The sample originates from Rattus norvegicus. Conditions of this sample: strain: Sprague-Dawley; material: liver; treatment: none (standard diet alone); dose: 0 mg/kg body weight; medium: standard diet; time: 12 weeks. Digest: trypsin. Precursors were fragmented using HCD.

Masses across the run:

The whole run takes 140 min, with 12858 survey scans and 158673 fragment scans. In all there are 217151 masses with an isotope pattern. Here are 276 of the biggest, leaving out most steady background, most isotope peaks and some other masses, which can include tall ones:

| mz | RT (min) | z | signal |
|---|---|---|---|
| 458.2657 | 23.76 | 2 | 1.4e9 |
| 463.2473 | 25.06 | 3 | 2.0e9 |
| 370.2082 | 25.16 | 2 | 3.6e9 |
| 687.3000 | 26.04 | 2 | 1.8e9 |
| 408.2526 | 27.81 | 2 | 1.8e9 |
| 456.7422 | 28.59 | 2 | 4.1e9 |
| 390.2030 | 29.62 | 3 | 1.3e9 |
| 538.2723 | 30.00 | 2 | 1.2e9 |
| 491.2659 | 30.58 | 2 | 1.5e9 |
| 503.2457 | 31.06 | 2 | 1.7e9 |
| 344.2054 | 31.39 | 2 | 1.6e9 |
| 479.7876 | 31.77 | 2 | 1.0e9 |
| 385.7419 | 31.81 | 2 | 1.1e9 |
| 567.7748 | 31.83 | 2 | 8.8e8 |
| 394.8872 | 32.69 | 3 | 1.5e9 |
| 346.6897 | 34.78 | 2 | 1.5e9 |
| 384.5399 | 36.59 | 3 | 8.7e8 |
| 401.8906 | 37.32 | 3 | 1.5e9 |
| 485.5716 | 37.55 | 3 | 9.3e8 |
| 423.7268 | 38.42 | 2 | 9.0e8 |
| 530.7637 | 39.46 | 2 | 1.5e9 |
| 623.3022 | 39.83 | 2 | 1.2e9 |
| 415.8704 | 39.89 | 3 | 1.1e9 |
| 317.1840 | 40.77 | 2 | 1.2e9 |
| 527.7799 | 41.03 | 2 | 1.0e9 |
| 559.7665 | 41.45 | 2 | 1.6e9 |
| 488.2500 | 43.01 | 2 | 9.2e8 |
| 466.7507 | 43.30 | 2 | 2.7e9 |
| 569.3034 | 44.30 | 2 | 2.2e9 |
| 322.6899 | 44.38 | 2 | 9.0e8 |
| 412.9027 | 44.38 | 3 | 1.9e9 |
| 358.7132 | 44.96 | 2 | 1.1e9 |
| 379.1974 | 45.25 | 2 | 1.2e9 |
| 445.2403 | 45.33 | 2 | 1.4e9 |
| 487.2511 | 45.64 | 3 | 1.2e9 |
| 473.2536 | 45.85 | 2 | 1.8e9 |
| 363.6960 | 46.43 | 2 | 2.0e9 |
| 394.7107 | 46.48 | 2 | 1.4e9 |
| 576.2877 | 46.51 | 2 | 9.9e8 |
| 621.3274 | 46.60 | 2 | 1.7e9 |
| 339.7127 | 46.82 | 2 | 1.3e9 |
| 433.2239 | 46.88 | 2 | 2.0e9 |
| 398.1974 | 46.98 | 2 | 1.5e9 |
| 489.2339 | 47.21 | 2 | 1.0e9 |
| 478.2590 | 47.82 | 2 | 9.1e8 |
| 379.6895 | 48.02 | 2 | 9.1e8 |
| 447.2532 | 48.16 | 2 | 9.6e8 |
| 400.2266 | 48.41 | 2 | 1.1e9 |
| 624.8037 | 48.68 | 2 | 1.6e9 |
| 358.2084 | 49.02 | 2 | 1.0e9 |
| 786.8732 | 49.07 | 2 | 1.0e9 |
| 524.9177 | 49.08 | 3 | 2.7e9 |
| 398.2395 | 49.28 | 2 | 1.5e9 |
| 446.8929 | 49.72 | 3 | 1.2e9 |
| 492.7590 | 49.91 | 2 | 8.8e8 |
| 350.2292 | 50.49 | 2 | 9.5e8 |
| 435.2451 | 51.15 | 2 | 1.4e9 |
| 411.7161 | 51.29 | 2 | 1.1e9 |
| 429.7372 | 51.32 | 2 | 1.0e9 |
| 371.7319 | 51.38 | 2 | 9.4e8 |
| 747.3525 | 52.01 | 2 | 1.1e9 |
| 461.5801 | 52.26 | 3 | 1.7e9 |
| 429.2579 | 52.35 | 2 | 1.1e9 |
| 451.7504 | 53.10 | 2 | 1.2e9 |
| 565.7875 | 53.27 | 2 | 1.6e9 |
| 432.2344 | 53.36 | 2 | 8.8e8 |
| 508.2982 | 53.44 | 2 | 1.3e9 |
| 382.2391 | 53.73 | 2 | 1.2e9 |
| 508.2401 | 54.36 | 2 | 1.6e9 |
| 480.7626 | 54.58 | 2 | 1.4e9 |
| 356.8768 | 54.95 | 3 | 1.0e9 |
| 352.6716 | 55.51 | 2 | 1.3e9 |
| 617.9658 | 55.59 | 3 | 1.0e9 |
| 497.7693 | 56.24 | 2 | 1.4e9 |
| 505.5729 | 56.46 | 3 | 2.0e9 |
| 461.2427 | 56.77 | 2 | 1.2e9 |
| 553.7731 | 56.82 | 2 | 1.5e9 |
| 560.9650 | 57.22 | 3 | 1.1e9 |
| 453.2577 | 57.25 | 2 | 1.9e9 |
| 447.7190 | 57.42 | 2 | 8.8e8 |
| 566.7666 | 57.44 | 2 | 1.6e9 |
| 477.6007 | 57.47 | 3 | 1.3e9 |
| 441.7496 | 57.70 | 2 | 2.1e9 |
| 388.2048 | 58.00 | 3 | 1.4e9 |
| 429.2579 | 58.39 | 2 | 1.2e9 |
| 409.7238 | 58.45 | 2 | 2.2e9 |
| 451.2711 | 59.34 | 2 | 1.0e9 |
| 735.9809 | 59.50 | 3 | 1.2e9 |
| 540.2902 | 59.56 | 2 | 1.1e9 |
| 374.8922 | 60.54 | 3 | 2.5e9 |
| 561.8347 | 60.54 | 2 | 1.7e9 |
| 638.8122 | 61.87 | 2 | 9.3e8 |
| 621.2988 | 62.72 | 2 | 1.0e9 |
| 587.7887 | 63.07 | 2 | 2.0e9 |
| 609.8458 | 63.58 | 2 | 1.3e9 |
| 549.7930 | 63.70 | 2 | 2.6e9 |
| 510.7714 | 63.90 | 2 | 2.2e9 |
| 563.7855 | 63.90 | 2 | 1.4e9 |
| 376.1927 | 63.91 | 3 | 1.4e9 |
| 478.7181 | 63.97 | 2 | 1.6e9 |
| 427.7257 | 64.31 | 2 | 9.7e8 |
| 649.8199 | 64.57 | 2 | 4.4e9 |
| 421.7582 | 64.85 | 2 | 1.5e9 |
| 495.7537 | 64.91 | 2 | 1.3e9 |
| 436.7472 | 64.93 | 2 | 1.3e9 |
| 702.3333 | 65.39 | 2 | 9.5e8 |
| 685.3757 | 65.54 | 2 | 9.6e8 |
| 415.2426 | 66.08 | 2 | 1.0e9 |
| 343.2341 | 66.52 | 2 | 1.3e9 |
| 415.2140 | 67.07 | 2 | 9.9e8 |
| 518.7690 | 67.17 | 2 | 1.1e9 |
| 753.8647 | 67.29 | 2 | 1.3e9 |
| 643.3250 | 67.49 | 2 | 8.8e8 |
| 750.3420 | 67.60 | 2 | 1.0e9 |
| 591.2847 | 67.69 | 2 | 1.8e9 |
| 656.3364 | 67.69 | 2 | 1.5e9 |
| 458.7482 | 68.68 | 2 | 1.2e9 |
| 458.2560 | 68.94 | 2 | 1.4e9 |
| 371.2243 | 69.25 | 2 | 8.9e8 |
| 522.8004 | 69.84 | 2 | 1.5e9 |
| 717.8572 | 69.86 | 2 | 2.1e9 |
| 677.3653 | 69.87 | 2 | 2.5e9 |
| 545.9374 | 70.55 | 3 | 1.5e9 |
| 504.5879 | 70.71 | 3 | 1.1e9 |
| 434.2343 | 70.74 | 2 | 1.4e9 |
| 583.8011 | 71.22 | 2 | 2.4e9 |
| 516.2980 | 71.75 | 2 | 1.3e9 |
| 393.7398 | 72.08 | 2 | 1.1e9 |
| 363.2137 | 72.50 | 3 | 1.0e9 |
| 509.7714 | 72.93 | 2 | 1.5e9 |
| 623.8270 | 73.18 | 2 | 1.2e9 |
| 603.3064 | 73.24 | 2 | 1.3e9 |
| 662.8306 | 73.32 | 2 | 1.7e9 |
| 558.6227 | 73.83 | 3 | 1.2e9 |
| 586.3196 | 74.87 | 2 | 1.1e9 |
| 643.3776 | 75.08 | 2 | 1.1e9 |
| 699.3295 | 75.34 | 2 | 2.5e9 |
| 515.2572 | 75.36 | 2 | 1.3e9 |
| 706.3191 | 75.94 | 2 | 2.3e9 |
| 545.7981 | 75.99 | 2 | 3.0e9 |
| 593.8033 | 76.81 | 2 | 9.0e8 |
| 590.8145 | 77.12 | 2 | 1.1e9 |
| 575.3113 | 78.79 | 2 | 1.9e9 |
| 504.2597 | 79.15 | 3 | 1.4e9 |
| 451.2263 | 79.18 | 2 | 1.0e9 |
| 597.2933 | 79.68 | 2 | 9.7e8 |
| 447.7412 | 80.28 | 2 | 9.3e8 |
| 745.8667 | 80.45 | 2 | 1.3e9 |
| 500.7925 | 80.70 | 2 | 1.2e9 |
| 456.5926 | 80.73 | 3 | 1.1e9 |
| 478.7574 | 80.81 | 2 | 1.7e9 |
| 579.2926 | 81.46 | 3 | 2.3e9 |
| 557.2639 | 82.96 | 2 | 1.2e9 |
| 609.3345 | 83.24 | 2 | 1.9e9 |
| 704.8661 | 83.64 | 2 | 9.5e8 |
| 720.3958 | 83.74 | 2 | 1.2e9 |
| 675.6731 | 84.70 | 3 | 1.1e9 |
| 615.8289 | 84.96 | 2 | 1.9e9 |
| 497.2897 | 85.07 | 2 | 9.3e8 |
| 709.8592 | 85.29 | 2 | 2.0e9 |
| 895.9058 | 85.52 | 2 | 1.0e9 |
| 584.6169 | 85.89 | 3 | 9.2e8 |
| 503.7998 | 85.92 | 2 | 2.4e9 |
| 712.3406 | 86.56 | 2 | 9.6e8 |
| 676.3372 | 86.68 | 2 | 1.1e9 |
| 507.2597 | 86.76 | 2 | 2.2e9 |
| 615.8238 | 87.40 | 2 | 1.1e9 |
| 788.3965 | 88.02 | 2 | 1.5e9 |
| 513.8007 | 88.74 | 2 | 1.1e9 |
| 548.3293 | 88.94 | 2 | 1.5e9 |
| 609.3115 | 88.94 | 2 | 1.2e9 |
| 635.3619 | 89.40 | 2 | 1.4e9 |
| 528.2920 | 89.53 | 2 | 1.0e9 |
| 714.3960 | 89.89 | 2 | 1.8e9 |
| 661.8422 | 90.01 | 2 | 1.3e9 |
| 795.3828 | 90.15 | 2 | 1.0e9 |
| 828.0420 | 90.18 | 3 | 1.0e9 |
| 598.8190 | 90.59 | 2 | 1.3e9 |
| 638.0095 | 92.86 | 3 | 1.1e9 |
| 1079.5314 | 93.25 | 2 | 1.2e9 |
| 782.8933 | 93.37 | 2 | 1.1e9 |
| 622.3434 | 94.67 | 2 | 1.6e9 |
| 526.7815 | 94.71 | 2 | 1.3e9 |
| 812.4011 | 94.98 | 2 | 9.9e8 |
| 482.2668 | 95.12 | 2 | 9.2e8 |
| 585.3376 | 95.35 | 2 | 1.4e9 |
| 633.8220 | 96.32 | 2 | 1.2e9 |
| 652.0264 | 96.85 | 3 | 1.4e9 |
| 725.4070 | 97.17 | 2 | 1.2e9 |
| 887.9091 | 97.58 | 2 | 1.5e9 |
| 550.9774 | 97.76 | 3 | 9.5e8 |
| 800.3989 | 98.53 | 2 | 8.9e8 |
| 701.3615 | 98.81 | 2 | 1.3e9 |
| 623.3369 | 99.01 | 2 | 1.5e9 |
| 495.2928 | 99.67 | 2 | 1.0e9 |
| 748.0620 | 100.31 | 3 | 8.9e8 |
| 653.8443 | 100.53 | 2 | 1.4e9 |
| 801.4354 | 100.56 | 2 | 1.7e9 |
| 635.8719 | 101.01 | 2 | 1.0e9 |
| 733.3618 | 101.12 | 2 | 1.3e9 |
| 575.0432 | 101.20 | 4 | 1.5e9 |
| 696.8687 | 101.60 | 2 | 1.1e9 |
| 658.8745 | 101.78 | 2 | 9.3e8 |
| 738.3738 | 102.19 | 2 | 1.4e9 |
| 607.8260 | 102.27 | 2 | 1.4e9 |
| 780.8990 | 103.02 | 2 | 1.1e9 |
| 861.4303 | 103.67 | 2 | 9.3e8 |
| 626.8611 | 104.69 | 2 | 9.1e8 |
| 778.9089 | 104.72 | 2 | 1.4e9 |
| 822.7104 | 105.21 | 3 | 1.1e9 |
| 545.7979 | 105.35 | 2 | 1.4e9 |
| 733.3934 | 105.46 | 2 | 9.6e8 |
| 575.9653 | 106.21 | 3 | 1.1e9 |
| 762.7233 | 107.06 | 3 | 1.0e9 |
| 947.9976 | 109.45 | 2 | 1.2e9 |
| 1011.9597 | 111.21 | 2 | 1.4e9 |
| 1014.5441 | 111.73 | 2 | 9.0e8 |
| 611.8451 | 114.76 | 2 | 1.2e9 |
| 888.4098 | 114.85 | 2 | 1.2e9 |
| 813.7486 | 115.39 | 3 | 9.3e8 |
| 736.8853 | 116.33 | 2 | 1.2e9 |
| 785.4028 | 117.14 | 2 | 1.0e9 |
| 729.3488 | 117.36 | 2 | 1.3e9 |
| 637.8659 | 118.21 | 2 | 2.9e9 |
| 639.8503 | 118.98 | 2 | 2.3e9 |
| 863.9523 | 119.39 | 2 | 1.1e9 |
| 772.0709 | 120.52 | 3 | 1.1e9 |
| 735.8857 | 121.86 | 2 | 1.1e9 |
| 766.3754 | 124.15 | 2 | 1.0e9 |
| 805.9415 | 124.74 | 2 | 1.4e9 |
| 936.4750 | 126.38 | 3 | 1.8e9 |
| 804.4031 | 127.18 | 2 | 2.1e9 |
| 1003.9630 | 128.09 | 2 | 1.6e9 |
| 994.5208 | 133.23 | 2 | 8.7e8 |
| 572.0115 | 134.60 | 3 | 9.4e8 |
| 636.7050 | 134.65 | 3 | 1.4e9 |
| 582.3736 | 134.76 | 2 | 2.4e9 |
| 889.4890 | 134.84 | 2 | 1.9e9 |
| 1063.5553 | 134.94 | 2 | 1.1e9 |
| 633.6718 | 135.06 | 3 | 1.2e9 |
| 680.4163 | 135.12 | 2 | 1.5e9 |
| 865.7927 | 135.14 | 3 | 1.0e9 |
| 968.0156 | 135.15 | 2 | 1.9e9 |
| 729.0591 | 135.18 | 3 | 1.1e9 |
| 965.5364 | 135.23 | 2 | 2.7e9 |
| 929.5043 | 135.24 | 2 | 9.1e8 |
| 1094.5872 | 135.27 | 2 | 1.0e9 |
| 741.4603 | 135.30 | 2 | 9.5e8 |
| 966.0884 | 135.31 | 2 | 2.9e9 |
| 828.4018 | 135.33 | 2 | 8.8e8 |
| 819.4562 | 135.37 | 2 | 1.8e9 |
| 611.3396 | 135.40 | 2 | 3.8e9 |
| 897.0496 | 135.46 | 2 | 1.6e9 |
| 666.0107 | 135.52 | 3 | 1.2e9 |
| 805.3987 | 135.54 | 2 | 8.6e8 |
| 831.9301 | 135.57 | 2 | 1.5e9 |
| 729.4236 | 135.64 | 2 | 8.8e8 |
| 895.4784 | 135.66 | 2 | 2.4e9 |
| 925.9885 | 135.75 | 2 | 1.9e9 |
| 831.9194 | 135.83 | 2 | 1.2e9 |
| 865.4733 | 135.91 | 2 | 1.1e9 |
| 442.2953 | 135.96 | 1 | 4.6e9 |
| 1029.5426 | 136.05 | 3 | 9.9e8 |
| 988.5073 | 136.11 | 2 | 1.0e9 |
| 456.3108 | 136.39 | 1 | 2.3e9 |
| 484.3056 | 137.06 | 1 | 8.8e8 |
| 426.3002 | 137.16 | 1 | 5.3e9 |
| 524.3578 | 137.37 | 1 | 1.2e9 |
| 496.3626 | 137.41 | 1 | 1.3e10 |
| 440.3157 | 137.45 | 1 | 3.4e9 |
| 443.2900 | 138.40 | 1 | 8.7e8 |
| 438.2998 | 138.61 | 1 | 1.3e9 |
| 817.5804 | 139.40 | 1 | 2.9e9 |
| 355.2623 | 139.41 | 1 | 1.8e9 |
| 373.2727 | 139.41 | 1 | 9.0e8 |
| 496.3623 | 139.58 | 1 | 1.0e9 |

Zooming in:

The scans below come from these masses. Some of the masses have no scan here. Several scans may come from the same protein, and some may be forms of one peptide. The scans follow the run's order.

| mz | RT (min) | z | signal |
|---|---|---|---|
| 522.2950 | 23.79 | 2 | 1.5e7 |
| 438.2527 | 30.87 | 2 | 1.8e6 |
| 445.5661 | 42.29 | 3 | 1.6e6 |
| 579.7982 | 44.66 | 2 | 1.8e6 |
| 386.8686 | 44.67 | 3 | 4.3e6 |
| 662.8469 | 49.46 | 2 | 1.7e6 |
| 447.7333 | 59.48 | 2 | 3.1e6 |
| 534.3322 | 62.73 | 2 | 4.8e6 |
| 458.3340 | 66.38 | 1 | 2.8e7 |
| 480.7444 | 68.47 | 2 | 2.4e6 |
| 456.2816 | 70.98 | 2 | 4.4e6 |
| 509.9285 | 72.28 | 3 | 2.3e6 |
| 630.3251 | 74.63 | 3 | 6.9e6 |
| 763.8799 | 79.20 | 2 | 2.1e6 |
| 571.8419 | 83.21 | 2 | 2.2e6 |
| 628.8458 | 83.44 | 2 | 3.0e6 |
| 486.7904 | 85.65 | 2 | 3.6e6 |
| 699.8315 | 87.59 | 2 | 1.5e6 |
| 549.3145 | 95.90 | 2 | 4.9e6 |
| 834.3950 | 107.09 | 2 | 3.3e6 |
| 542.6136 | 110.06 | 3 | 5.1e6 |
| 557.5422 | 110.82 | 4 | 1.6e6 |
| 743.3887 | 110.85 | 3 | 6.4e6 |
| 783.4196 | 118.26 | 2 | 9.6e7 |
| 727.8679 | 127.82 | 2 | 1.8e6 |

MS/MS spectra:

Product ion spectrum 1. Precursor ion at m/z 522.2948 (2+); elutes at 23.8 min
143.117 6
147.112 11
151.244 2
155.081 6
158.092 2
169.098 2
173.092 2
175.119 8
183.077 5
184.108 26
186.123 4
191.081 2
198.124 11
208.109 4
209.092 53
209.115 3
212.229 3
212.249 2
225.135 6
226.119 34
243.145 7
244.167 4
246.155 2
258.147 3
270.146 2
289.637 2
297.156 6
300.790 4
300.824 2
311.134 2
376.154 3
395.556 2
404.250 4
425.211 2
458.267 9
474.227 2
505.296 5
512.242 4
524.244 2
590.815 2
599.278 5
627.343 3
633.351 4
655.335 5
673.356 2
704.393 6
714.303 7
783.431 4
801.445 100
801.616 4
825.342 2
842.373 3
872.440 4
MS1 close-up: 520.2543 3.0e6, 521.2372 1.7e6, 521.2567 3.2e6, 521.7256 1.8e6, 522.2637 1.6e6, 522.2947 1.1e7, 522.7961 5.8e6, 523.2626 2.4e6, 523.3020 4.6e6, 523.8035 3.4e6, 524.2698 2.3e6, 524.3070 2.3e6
Interpretation: NKPAQTSGLK
Est. probability: 0.99
Lower-ranked matches: none found
From: a variant or close relative of Vitamin K-dependent gamma-carboxylase (Ggcx, O88496)
Identified fragments: 147.11 (y1), 169.10 (internal PA), 225.14 (b2-H2O), 226.12 (b2-NH3), 243.15 (b2), 297.16 (internal PAQ), 404.25 (y4), 505.30 (y5), 633.35 (y6), 704.39 (y7), 783.43 (y8-H2O), 801.45 (y8)

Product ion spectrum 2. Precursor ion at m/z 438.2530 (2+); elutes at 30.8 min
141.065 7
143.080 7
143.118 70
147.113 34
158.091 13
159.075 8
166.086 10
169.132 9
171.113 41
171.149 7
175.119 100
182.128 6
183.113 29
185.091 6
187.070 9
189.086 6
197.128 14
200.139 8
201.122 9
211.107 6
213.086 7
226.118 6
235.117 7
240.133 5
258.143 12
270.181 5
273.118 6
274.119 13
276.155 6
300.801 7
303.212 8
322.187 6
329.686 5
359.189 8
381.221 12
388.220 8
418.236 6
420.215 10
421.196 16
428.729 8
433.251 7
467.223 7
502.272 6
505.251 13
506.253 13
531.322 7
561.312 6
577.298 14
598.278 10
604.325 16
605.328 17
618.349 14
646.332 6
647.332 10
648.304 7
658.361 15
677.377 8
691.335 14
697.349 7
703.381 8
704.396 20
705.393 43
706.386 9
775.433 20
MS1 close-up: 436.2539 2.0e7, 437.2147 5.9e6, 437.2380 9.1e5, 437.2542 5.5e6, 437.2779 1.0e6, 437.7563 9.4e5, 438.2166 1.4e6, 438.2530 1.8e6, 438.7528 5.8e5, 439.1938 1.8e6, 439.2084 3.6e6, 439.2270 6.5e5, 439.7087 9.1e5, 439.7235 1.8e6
Interpretation: GLSSLDRK
Est. probability: 0.99
Lower-ranked matches: none found
From: Vitamin K-dependent gamma-carboxylase (Ggcx, O88496)
Identified fragments: 143.12 (a2), 147.11 (y1), 171.11 (b2), 240.13 (b3-H2O), 258.14 (b3), 303.21 (y2), 418.24 (y3), 531.32 (y4), 618.35 (y5), 705.39 (y6)

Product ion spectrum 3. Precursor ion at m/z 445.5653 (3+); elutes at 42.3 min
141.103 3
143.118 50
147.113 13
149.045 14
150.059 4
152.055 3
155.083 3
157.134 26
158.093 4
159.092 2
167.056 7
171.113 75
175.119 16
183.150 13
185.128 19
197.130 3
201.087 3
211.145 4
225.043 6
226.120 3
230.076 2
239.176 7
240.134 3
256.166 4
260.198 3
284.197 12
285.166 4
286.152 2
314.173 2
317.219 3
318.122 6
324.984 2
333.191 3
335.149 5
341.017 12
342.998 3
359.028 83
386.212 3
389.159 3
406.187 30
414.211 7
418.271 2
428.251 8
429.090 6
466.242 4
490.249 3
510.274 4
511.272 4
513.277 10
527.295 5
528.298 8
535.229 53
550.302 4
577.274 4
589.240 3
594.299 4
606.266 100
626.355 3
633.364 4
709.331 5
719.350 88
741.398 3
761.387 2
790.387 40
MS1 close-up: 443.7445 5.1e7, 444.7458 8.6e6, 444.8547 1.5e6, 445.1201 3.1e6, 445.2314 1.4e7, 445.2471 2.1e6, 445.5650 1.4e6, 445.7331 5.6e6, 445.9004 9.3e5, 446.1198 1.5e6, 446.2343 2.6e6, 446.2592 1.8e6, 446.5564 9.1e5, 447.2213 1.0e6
Interpretation: RQEVLDQYQR
Est. probability: 0.90
Lower-ranked matches: none found
From: Spectrin alpha chain, erythrocytic 1 (Spta1, D4A678)
Identified fragments: 158.09 (y1-NH3), 175.12 (y1), 285.17 (b2), 286.15 (y2-NH3), 386.21 (a3), 414.21 (b3), 466.24 (y3), 513.28 (b4), 577.27 (y4-NH3), 594.30 (y4), 626.36 (b5), 709.33 (y5), 741.40 (b6)

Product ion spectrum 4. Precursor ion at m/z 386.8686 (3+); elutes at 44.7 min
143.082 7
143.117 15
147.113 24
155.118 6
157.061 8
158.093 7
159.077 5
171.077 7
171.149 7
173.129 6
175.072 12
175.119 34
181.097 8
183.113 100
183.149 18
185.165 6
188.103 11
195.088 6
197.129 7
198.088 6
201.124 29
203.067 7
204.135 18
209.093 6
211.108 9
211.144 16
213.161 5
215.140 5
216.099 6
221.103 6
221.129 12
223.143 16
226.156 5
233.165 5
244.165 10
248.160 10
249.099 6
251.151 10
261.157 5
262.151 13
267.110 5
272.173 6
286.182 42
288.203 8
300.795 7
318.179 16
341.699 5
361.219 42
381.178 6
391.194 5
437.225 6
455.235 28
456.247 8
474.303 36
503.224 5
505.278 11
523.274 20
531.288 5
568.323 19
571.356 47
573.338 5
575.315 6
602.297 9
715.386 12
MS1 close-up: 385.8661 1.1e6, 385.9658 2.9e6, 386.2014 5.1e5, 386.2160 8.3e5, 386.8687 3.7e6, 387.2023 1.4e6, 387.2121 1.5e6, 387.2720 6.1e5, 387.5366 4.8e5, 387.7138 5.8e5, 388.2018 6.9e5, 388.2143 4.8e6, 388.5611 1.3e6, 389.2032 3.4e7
Interpretation: EVNTFIHGNK
Est. probability: 0.99
Lower-ranked matches: none found
From: Angiogenin ribonuclease 2 (Ang2, Q5GAM5)
Identified fragments: 147.11 (y1), 201.12 (a2), 211.11 (b2-H2O), 261.16 (y2), 318.18 (y3), 437.23 (y4-H2O), 455.24 (y4), 568.32 (y5), 715.39 (y6)

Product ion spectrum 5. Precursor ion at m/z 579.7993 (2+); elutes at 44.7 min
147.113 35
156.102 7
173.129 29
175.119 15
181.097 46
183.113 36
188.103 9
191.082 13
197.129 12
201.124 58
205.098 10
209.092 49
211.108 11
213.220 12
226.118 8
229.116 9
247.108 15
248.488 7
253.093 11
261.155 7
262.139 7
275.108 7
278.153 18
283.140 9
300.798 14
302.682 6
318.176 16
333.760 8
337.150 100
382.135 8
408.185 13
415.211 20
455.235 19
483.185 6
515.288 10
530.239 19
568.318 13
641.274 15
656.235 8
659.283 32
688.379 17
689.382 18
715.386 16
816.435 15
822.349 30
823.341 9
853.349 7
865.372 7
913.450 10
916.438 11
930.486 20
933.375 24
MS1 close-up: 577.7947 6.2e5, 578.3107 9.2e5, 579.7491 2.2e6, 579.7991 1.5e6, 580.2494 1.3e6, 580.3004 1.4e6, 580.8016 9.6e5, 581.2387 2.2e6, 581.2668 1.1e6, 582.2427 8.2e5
Same neutral mass as scan 4, in a different charge state and at about the same time. Recurring here: that scan's y1, y2, y3, y4, y5 and y6.
Interpretation: EVNTFIHGNK
Est. probability: 0.99
Lower-ranked matches: none found
From: Angiogenin ribonuclease 2 (Ang2, Q5GAM5)
Identified fragments: 147.11 (y1), 201.12 (a2), 211.11 (b2-H2O), 229.12 (b2), 261.16 (y2), 318.18 (y3), 455.24 (y4), 568.32 (y5), 715.39 (y6), 816.44 (y7), 913.45 (y8-NH3)

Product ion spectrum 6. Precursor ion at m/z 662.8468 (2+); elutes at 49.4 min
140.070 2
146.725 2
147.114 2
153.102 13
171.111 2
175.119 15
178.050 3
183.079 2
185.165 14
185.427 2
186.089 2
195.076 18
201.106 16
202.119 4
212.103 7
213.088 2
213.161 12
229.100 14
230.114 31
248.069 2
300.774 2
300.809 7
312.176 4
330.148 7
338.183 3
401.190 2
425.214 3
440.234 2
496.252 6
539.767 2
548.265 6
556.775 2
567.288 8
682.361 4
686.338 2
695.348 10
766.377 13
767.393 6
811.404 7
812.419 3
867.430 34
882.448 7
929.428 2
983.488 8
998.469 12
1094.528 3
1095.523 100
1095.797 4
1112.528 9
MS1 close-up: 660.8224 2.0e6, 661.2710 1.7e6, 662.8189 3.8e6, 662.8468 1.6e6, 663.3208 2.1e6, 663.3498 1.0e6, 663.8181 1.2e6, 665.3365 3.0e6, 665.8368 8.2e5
Interpretation: VLETAEEIQHR
Est. probability: 0.99
Lower-ranked matches: none found
From: Spectrin alpha chain, erythrocytic 1 (Spta1, D4A678)
Identified fragments: 175.12 (y1), 185.17 (a2), 213.16 (b2), 312.18 (y2), 440.23 (y3), 548.27 (y9-NH3++), 556.78 (y9++), 567.29 (b10-NH3++), 682.36 (y5), 811.40 (y6), 867.43 (b8-H2O), 882.45 (y7), 983.49 (y8), 1094.53 (y9-H2O), 1095.52 (y9-NH3), 1112.53 (y9)

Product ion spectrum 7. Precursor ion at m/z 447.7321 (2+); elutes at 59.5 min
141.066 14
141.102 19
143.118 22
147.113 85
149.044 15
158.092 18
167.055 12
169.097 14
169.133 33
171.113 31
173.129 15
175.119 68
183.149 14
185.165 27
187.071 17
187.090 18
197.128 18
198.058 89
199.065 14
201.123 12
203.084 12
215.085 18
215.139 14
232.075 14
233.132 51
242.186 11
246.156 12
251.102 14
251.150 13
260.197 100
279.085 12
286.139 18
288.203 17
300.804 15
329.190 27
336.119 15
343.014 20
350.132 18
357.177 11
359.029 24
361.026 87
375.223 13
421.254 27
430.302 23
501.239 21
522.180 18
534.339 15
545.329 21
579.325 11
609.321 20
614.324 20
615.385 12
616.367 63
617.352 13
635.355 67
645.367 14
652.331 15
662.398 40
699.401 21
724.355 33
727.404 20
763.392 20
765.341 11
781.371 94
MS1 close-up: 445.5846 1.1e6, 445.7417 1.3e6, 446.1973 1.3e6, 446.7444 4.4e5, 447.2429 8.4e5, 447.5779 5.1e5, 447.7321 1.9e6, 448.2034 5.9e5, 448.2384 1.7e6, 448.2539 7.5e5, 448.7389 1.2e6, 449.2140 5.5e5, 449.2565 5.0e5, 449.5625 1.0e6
Interpretation: LGDYADLK
Est. probability: 0.99
Lower-ranked matches: none found
From: Spectrin alpha chain, erythrocytic 1 (Spta1, D4A678)
Identified fragments: 143.12 (a2), 147.11 (y1), 171.11 (b2), 242.19 (y2-H2O), 260.20 (y2), 286.14 (b3), 336.12 (internal GDY), 350.13 (internal DYA), 375.22 (y3), 609.32 (y5), 724.36 (y6), 781.37 (y7)

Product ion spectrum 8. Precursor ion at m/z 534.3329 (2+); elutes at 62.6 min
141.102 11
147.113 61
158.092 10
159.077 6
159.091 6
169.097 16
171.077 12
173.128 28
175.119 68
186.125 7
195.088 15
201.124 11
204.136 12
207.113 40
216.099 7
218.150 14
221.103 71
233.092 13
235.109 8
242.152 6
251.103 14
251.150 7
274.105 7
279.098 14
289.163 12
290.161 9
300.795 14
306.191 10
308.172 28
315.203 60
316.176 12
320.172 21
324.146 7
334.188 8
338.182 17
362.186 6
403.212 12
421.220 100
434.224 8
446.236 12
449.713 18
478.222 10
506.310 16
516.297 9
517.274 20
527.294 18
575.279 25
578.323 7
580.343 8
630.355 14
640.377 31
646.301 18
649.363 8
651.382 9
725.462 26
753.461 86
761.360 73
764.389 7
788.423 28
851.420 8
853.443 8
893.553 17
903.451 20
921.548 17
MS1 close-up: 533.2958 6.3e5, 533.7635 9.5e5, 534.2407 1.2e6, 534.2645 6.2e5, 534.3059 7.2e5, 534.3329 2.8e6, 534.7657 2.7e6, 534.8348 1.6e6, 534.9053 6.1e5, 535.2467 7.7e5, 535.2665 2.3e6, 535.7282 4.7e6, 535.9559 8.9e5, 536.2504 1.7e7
Interpretation: RLQELLPAK
Est. probability: 0.95
Lower-ranked matches: none found
From: Vitamin K-dependent gamma-carboxylase (Ggcx, O88496)
Identified fragments: 147.11 (y1), 201.12 (y2-NH3), 218.15 (y2), 315.20 (y3), 527.29 (b4), 640.38 (b5), 725.46 (a6), 753.46 (b6), 893.55 (y8-H2O), 921.55 (b8)

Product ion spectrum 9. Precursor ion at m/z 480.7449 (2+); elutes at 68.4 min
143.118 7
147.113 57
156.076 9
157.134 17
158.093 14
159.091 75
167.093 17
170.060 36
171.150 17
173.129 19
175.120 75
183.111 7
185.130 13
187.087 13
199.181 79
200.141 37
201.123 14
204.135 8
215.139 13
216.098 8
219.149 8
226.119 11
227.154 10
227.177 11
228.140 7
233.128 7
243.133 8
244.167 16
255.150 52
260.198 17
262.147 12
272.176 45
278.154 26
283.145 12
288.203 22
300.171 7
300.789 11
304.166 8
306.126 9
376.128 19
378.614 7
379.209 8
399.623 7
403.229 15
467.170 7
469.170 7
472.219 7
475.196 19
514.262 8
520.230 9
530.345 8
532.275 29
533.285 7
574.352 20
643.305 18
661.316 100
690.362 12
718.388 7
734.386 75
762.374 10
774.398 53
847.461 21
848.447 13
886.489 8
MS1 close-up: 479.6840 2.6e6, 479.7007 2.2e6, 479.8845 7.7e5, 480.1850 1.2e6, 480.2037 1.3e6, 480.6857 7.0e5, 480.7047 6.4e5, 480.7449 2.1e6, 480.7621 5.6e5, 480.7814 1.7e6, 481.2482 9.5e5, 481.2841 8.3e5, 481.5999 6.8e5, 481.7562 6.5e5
Interpretation: WLEEVER
Est. probability: 0.99
Lower-ranked matches: none found
From: Spectrin alpha chain, erythrocytic 1 (Spta1, D4A678)
Identified fragments: 158.09 (y1-NH3), 159.09 (W immonium), 175.12 (y1), 272.18 (a2), 300.17 (b2), 304.17 (y2), 403.23 (y3), 514.26 (y4-H2O), 532.28 (y4), 643.31 (y5-H2O), 661.32 (y5), 774.40 (y6)

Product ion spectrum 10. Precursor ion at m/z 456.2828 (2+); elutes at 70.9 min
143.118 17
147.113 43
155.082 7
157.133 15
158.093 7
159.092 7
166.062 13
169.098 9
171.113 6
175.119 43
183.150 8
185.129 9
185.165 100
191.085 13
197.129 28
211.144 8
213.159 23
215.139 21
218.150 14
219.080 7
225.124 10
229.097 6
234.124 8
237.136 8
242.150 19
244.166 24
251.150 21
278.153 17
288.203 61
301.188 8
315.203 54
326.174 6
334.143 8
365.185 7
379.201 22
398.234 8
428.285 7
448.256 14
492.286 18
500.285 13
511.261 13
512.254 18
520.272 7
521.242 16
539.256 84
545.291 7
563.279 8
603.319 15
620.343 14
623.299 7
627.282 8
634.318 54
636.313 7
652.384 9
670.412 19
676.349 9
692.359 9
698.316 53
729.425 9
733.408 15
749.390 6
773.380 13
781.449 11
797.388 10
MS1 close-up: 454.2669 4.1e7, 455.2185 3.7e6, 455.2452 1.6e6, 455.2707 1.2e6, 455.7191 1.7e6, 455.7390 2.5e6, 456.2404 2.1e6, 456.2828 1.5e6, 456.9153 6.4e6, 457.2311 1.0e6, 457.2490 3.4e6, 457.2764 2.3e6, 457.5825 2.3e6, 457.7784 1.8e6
Against scan 8, the neutral mass is about 156.10 Da lighter. Recurring here: that scan's y1, y2 and y3.
Interpretation: LQELLPAK
Est. probability: 0.99
Lower-ranked matches: none found
From: Vitamin K-dependent gamma-carboxylase (Ggcx, O88496)
Identified fragments: 147.11 (y1), 218.15 (y2), 225.12 (b2-NH3), 242.15 (b2), 315.20 (y3), 428.29 (y4), 670.41 (y6), 781.45 (y7-NH3)
Likely interfering peptide: IHSSGGPLQITMK, charge 3, m/z 456.91; its peaks: 251.15 (b2), 278.15 (y2), 379.20 (y3), 492.29 (y4), 539.26 (b6), 620.34 (y5), 636.31 (b7), 749.39 (b8)

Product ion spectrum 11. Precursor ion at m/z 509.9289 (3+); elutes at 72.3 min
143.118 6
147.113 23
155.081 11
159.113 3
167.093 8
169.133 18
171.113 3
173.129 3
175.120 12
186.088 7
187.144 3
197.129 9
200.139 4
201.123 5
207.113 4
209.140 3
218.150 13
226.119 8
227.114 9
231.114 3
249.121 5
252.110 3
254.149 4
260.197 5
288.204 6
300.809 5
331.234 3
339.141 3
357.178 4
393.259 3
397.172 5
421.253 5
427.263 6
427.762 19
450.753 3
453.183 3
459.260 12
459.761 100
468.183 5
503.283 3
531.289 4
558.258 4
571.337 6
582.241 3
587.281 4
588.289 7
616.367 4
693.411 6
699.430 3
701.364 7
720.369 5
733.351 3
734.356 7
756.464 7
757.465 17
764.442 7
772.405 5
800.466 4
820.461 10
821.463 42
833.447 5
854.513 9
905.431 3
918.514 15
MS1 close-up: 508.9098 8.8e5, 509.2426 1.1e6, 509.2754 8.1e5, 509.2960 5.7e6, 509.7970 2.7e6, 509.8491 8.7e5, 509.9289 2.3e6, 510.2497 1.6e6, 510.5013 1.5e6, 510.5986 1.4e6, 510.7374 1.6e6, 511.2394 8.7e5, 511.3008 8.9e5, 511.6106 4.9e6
Interpretation: NSHEIETTLQDIK
Est. probability: 0.90
Lower-ranked matches: none found
From: Spectrin alpha chain, erythrocytic 1 (Spta1, D4A678)
Identified fragments: 147.11 (y1), 260.20 (y2), 339.14 (b3), 468.18 (b4), 503.28 (y4), 616.37 (y5)

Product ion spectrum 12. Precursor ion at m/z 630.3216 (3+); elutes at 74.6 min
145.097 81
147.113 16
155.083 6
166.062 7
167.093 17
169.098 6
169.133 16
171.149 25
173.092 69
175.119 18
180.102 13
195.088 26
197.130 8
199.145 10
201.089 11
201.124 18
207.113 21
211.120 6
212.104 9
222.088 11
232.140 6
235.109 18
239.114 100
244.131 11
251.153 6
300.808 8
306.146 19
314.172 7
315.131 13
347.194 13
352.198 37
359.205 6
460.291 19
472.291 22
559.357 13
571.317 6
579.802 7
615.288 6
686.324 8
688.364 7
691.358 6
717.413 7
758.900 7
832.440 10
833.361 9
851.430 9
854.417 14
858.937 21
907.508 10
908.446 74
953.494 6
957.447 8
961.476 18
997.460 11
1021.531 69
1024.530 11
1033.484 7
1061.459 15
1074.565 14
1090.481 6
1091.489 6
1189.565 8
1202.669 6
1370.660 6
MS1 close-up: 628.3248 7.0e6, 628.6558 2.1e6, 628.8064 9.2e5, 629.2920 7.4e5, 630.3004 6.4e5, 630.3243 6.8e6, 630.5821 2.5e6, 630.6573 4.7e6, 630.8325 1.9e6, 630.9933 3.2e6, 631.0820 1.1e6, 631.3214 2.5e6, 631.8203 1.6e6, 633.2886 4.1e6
Interpretation: TAAENAEKIEDELKAEK
Est. probability: 0.99
Lower-ranked matches: none found
From: Leucine-rich repeat flightless-interacting protein 2 (Lrrfip2, A0A8I5ZUL9)
Identified fragments: 145.10 (a2), 147.11 (y1), 155.08 (b2-H2O), 173.09 (b2), 244.13 (b3), 315.13 (internal AEN), 347.19 (y3), 359.21 (y6++), 717.41 (y6), 758.90 (y13++), 832.44 (y7), 858.94 (y15++), 961.48 (y8), 1074.57 (y9), 1202.67 (y10)

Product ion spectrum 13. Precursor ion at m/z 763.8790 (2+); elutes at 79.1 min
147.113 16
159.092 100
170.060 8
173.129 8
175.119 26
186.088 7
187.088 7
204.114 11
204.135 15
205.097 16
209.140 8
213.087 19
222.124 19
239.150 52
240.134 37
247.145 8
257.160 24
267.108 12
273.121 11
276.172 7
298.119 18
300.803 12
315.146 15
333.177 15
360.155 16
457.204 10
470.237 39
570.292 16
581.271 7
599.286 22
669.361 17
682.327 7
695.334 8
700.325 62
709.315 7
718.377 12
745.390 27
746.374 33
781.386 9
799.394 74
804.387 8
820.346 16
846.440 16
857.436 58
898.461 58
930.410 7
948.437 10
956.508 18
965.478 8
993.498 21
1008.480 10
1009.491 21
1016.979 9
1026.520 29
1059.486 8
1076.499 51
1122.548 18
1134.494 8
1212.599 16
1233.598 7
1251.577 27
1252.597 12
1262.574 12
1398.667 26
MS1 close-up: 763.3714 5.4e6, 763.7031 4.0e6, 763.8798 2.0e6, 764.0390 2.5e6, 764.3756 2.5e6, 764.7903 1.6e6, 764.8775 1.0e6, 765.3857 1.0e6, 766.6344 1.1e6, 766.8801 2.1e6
Interpretation: KFEEFQEELTAR
Est. probability: 0.90
Lower-ranked matches: none found
From: Spectrin alpha chain, erythrocytic 1 (Spta1, D4A678)
Identified fragments: 175.12 (y1), 276.17 (b2), 718.38 (y6), 846.44 (y7), 993.50 (y8), 1122.55 (y9), 1233.60 (y10-H2O), 1251.58 (y10), 1398.67 (y11)
Likely interfering peptide: KQPDFSTSGQWQVVTEHEGK, charge 3, m/z 763.37; its peaks: 147.11 (y1), 204.14 (y2), 257.16 (b2), 333.18 (y3), 470.24 (y4), 700.33 (y6), 799.39 (y7), 804.39 (b7), 898.46 (y8), 1026.52 (y9), 1076.50 (b10), 1212.60 (y10)

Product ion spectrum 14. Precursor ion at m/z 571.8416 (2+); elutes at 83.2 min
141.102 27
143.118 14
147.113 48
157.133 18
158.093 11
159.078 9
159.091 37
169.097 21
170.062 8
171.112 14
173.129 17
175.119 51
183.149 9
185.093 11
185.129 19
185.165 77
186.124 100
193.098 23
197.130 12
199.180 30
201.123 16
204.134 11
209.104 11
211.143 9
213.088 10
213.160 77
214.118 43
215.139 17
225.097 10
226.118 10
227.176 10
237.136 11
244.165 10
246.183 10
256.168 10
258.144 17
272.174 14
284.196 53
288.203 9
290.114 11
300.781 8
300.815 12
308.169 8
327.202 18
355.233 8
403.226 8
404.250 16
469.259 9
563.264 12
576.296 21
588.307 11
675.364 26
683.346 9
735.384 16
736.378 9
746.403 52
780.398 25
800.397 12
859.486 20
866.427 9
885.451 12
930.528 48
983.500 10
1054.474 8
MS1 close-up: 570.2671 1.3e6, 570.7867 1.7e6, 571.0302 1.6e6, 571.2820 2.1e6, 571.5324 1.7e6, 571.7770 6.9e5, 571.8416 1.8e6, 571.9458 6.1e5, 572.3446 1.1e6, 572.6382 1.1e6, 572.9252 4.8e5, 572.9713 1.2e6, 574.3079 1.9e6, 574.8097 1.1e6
Interpretation: IVAIAVGDSAVK
Est. probability: 0.99
Lower-ranked matches: none found
From: hyaluronoglucosaminidase (Cemip2, A0A0G2JZA7)
Identified fragments: 147.11 (y1), 185.17 (a2), 213.16 (b2), 246.18 (y2), 258.14 (internal SAV), 284.20 (b3), 355.23 (internal VAIA), 404.25 (y4), 576.30 (y6), 675.36 (y7), 746.40 (y8), 859.49 (y9), 930.53 (y10)

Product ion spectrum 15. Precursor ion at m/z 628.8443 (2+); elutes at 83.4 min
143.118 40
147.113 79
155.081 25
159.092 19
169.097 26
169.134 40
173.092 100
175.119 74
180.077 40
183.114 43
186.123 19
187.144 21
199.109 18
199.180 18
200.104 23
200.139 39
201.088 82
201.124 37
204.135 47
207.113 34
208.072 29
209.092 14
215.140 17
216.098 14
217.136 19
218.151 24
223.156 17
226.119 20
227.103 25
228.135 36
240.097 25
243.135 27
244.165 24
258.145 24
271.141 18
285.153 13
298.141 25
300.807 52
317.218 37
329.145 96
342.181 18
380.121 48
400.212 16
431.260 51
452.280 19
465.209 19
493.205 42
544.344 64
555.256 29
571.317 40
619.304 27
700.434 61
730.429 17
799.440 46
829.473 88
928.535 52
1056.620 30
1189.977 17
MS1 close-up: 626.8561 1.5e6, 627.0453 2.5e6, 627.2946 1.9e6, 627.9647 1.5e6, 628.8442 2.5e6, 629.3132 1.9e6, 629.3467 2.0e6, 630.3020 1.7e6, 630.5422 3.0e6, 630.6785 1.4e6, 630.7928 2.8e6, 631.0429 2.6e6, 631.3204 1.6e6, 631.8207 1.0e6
Interpretation: AEQVEGVINLGK
Est. probability: 0.99
Lower-ranked matches: none found
From: Spectrin alpha chain, erythrocytic 1 (Spta1, D4A678)
Identified fragments: 147.11 (y1), 173.09 (a2), 186.12 (y2-H2O), 201.09 (b2), 204.14 (y2), 317.22 (y3), 329.15 (b3), 431.26 (y4), 544.34 (y5), 700.43 (y7), 829.47 (y8)

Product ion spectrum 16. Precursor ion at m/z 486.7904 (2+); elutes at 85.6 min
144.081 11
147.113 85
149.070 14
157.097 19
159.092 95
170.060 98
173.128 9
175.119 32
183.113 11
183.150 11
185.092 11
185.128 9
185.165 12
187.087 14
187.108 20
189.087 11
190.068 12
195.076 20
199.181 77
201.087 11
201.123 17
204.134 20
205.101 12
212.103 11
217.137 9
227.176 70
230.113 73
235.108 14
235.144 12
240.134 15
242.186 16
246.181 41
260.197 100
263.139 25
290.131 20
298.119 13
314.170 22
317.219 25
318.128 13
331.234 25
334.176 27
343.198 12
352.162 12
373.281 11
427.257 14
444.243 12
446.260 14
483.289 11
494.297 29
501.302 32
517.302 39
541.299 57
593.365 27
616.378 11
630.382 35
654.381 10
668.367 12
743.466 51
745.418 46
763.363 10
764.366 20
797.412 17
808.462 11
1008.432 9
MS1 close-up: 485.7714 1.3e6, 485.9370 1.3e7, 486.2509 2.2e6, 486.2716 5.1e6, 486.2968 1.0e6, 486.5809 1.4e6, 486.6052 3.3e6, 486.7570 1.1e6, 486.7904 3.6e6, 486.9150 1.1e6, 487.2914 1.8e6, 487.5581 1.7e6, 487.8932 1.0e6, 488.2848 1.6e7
Interpretation: TQLLAELGK
Est. probability: 0.99
Lower-ranked matches: none found
From: Spectrin alpha chain, erythrocytic 1 (Spta1, D4A678)
Identified fragments: 147.11 (y1), 187.11 (y2-NH3), 204.13 (y2), 212.10 (b2-H2O), 230.11 (b2), 314.17 (internal LAE), 317.22 (y3), 343.20 (b3), 427.26 (y8-H2O++), 446.26 (y4), 517.30 (y5), 630.38 (y6), 743.47 (y7), 808.46 (b8-H2O)
Likely interfering peptide: KTVTAM[Oxidation]DVVYALK, charge 3, m/z 485.61; its peaks: 260.20 (y2), 331.23 (y3), 494.30 (y4), 501.30 (b5), 593.37 (y5), 763.36 (b7)

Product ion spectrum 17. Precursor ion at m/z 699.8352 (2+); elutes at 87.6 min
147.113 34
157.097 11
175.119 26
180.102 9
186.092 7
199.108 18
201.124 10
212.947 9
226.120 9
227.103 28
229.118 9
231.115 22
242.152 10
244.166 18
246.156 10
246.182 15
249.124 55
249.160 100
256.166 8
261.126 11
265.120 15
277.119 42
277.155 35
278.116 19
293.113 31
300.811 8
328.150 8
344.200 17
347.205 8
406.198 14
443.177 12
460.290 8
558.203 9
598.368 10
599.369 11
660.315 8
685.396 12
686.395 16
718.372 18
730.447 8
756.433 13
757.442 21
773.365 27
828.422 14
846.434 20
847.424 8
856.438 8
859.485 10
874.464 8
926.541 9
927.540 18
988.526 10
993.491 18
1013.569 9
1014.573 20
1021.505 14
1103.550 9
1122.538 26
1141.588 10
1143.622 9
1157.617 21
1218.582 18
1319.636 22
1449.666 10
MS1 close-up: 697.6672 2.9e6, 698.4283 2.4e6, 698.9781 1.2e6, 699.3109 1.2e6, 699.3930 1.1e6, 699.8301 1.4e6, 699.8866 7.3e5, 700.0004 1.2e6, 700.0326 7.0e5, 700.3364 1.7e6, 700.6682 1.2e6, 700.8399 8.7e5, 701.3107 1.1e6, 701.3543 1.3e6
Against scan 13, this peptide measures about 128.09 Da lighter. Shared peaks include that scan's y1, y6, y7, y8 and y9.
Interpretation: FEEFQEELTAR
Est. probability: 0.90
Lower-ranked matches: none found
From: Spectrin alpha chain, erythrocytic 1 (Spta1, D4A678)
Identified fragments: 175.12 (y1), 246.16 (y2), 249.12 (a2), 277.12 (b2), 347.21 (y3), 460.29 (y4), 718.37 (y6), 828.42 (y7-H2O), 846.43 (y7), 993.49 (y8), 1122.54 (y9)
Likely interfering peptide: IYEFPETDDEEENKLVK, charge 3, m/z 700.00; its peaks: 147.11 (y1), 246.18 (y2), 277.16 (b2), 406.20 (b3), 730.45 (y6), 859.49 (y7), 988.53 (y8), 1218.58 (y10), 1319.64 (y11)

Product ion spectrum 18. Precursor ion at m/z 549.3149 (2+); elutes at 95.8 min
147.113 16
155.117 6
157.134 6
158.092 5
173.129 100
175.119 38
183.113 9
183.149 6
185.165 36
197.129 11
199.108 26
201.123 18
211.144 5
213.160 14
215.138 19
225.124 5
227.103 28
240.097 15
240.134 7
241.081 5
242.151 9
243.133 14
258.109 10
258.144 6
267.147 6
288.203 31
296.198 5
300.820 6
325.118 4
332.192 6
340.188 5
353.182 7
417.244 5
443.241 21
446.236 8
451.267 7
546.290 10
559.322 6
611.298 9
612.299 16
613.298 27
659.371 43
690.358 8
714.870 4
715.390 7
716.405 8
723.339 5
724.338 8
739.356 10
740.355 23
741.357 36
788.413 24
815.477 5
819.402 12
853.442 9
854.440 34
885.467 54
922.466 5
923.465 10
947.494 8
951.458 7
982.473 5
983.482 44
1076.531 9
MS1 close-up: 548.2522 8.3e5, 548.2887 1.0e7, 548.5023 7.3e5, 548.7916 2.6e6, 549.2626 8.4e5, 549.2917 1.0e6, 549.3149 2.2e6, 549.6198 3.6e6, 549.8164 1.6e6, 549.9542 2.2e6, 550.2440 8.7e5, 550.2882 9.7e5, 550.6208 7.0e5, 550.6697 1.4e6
Interpretation: VLPELEEIR
Est. probability: 0.99
Lower-ranked matches: none found
From: Spectrin alpha chain, erythrocytic 1 (Spta1, D4A678)
Identified fragments: 158.09 (y1-NH3), 175.12 (y1), 185.17 (a2), 213.16 (b2), 288.20 (y2), 340.19 (internal LPE), 417.24 (y3), 443.24 (y7++), 546.29 (y4), 659.37 (y5), 788.41 (y6), 885.47 (y7)
Likely interfering peptide: SIEQLEKEMLNGQK, charge 3, m/z 549.62; its peaks: 147.11 (y1), 201.12 (b2), 332.19 (y3), 446.24 (y4), 559.32 (y5), 690.36 (y6), 819.40 (y7), 947.49 (y8)

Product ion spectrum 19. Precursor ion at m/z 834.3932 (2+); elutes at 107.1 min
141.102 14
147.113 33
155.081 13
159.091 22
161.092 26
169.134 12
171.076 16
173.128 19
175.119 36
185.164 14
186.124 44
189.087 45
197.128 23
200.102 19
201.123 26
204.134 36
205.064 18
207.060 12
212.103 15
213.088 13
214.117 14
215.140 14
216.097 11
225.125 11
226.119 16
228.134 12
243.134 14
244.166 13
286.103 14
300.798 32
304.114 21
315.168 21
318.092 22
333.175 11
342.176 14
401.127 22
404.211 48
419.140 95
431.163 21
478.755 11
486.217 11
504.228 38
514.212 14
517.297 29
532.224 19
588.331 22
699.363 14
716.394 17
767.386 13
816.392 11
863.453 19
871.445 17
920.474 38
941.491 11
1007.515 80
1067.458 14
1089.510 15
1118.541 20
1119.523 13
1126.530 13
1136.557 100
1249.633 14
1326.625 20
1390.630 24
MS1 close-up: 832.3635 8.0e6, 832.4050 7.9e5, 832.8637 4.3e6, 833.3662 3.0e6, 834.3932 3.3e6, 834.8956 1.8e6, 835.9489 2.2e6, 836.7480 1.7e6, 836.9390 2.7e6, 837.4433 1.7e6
Interpretation: TSDDIESGFQALAEGK
Est. probability: 0.99
Lower-ranked matches: none found
From: Spectrin alpha chain, erythrocytic 1 (Spta1, D4A678)
Identified fragments: 147.11 (y1), 161.09 (a2), 171.08 (b2-H2O), 186.12 (y2-H2O), 189.09 (b2), 200.10 (internal QA), 204.13 (y2), 215.14 (internal IE-CO), 225.13 (internal IE-H2O), 243.13 (internal IE), 286.10 (b3-H2O), 304.11 (b3), 315.17 (y3-H2O), 318.09 (internal SDD), 333.18 (y3), 401.13 (b4-H2O), 404.21 (y4), 419.14 (b4), 504.23 (a5), 514.21 (b5-H2O), 517.30 (y5), 532.22 (b5), 588.33 (y6), 699.36 (y7-NH3), 716.39 (y7), 863.45 (y8), 920.47 (y9), 1007.52 (y10), 1118.54 (y11-H2O), 1119.52 (y11-NH3), 1136.56 (y11), 1249.63 (y12)

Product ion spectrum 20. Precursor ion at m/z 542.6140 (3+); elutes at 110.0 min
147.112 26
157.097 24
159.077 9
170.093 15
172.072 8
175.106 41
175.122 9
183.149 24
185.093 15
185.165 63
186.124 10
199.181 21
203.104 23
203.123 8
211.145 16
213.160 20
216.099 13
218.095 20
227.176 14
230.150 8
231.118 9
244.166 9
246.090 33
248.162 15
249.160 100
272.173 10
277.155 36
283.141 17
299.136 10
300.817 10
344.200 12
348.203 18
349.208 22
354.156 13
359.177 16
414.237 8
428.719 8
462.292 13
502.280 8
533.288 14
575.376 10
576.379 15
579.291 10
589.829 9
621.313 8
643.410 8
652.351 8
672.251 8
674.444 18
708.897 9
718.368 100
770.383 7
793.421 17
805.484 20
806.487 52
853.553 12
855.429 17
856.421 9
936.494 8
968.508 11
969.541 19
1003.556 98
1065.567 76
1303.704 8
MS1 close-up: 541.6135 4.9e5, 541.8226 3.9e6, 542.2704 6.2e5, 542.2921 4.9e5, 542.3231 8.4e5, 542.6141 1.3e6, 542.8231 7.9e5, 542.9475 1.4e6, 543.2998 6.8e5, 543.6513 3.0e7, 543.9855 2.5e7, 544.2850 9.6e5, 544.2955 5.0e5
Interpretation: TTNMLPLHPYWPR
Est. probability: 0.99
Lower-ranked matches: none found
From: 3-beta-hydroxysteroid-Delta(8),Delta(7)-isomerase (Ebp, Q9JJ46)
Identified fragments: 175.11 (a2), 175.12 (y1), 185.09 (b2-H2O), 203.10 (b2), 272.17 (y2), 299.14 (b3-H2O), 348.20 (internal PLH), 359.18 (internal NML), 533.29 (y8++), 589.83 (y9++), 621.31 (y4), 718.37 (y5), 855.43 (y6), 968.51 (y7), 1065.57 (y8)
Likely interfering peptide: LYMVLITTK, charge 2, m/z 541.32; its peaks: 147.11 (y1), 248.16 (y2), 277.16 (b2), 349.21 (y3), 462.29 (y4), 575.38 (y5), 674.44 (y6), 805.48 (y7)

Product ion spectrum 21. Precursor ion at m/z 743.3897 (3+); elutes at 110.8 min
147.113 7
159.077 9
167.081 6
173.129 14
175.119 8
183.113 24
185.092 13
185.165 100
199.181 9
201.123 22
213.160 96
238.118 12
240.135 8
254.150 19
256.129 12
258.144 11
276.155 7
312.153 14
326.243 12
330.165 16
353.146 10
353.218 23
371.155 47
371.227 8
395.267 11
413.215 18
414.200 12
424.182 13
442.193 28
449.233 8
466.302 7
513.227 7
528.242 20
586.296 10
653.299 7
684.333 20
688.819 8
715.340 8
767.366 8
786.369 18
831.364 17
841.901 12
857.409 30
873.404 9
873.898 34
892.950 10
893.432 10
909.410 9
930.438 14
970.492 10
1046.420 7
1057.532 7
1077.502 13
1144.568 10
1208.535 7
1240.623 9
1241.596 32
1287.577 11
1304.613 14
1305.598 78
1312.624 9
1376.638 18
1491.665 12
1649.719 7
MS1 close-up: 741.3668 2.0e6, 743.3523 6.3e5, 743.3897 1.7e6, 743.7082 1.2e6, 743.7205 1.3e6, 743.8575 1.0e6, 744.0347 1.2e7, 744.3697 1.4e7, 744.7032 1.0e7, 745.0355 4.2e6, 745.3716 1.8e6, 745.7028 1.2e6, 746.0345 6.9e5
Interpretation: LSEITDLKDELLAAEHSQSK at M+1
Est. probability: 0.99
Lower-ranked matches: none found
From: Spectrin alpha chain, erythrocytic 1 (Spta1, D4A678)
Identified fragments: 147.11 (y1), 173.13 (a2), 183.11 (b2-H2O), 201.12 (b2), 312.15 (b3-H2O), 330.17 (b3), 449.23 (y4), 586.30 (y5), 715.34 (y6), 786.37 (y7), 857.41 (y8), 892.95 (y16++), 970.49 (y9), 1057.53 (y19++), 1144.57 (b10), 1240.62 (b11-NH3)

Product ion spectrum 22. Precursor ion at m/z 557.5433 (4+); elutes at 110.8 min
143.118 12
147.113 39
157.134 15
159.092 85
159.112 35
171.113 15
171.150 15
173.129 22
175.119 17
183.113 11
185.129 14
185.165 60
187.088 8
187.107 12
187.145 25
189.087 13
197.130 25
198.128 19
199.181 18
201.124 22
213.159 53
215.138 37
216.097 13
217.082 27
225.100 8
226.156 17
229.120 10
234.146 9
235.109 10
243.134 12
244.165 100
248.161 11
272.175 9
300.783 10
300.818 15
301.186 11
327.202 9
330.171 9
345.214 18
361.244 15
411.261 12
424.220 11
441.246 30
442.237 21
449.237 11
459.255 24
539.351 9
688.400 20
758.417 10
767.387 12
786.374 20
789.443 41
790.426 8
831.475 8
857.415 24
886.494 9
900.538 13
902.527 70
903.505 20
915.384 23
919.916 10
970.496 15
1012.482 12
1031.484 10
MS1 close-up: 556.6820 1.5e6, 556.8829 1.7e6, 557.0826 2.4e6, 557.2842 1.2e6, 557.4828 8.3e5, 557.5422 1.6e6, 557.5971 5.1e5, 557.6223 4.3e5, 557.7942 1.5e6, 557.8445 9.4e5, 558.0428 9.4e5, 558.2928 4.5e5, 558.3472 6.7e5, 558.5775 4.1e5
Interpretation: LSEITDLKDELLAAEHSQSK
Est. probability: 0.90
Lower-ranked matches: none found
From: Spectrin alpha chain, erythrocytic 1 (Spta1, D4A678)
Identified fragments: 147.11 (y1), 173.13 (a2), 183.11 (b2-H2O), 201.12 (b2), 234.15 (y2), 330.17 (b3), 442.24 (b8-NH3++), 449.24 (y4), 786.37 (y7), 857.42 (y8), 970.50 (y9)

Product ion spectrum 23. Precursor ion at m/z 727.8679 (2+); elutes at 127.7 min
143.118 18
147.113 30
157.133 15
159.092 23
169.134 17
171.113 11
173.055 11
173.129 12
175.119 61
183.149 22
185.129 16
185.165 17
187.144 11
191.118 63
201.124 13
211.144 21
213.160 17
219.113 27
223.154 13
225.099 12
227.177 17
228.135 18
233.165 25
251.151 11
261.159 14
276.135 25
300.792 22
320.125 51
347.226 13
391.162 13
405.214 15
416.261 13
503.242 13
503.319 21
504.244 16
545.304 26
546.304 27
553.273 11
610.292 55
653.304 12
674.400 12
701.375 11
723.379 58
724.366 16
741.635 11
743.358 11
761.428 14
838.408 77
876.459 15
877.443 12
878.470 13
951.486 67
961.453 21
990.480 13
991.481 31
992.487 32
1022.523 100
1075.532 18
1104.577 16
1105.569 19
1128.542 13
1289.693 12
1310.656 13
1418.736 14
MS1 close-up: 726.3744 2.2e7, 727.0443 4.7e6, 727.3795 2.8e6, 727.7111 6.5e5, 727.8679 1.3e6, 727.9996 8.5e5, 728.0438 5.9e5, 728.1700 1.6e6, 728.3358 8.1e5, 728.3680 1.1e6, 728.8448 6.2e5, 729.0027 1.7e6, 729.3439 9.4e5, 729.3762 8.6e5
Interpretation: GDFIALDLGGSSFR
Est. probability: 0.99
Lower-ranked matches: none found
From: Hexokinase-1 (Hk1, P05708)
Identified fragments: 173.06 (b2), 175.12 (y1), 228.14 (internal LGG), 320.13 (b3), 504.24 (b5), 553.27 (y5), 610.29 (y6), 723.38 (y7), 838.41 (y8), 951.49 (y9), 1022.52 (y10)

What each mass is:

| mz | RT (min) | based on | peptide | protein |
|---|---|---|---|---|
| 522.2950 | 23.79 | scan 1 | NKPAQTSGLK | a variant or close relative of Ggcx |
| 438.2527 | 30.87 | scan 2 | GLSSLDRK | Ggcx |
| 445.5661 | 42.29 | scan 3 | RQEVLDQYQR | Spta1 |
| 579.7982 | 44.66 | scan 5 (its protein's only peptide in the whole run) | EVNTFIHGNK | Ang2 (rests on one peptide) |
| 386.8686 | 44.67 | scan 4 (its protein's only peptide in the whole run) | EVNTFIHGNK | Ang2 (rests on one peptide) |
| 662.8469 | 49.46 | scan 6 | VLETAEEIQHR | Spta1 |
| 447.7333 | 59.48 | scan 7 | LGDYADLK | Spta1 |
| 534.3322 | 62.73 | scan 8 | RLQELLPAK | Ggcx |
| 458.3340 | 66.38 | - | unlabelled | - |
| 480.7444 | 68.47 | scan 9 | WLEEVER | Spta1 |
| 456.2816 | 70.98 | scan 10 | LQELLPAK | Ggcx |
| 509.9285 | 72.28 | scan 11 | NSHEIETTLQDIK | Spta1 |
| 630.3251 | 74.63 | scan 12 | TAAENAEKIEDELKAEK | Lrrfip2 |
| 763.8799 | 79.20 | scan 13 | KFEEFQEELTAR | Spta1 |
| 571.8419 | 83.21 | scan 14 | IVAIAVGDSAVK | Cemip2 |
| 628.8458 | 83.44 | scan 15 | AEQVEGVINLGK | Spta1 |
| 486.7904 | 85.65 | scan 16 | TQLLAELGK | Spta1 |
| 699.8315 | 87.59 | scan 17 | FEEFQEELTAR | Spta1 |
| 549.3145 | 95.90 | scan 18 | VLPELEEIR | Spta1 |
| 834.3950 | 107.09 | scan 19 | TSDDIESGFQALAEGK | Spta1 |
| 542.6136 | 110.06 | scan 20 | TTNMLPLHPYWPR | Ebp |
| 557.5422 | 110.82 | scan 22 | LSEITDLKDELLAAEHSQSK | Spta1 |
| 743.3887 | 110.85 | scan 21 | LSEITDLKDELLAAEHSQSK at M+1 | Spta1 |
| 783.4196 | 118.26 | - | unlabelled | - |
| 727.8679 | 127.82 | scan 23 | GDFIALDLGGSSFR | Hk1 |

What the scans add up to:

- Scans 1, 2, 8 and 10: 4 peptides of Vitamin K-dependent gamma-carboxylase (Ggcx, O88496) or of its close relatives.
- Scans 3, 6, 7, 9, 11, 13, 15, 16, 17, 18, 19, 21 and 22: 12 peptides of Spectrin alpha chain, erythrocytic 1 (Spta1, D4A678). These scans cover residues 16-36, 105-113, 197-208, 700-706, 1360-1372, 1485-1501, 1550-1561, 1981-2000 and 2349-2364 of its 2415 residues.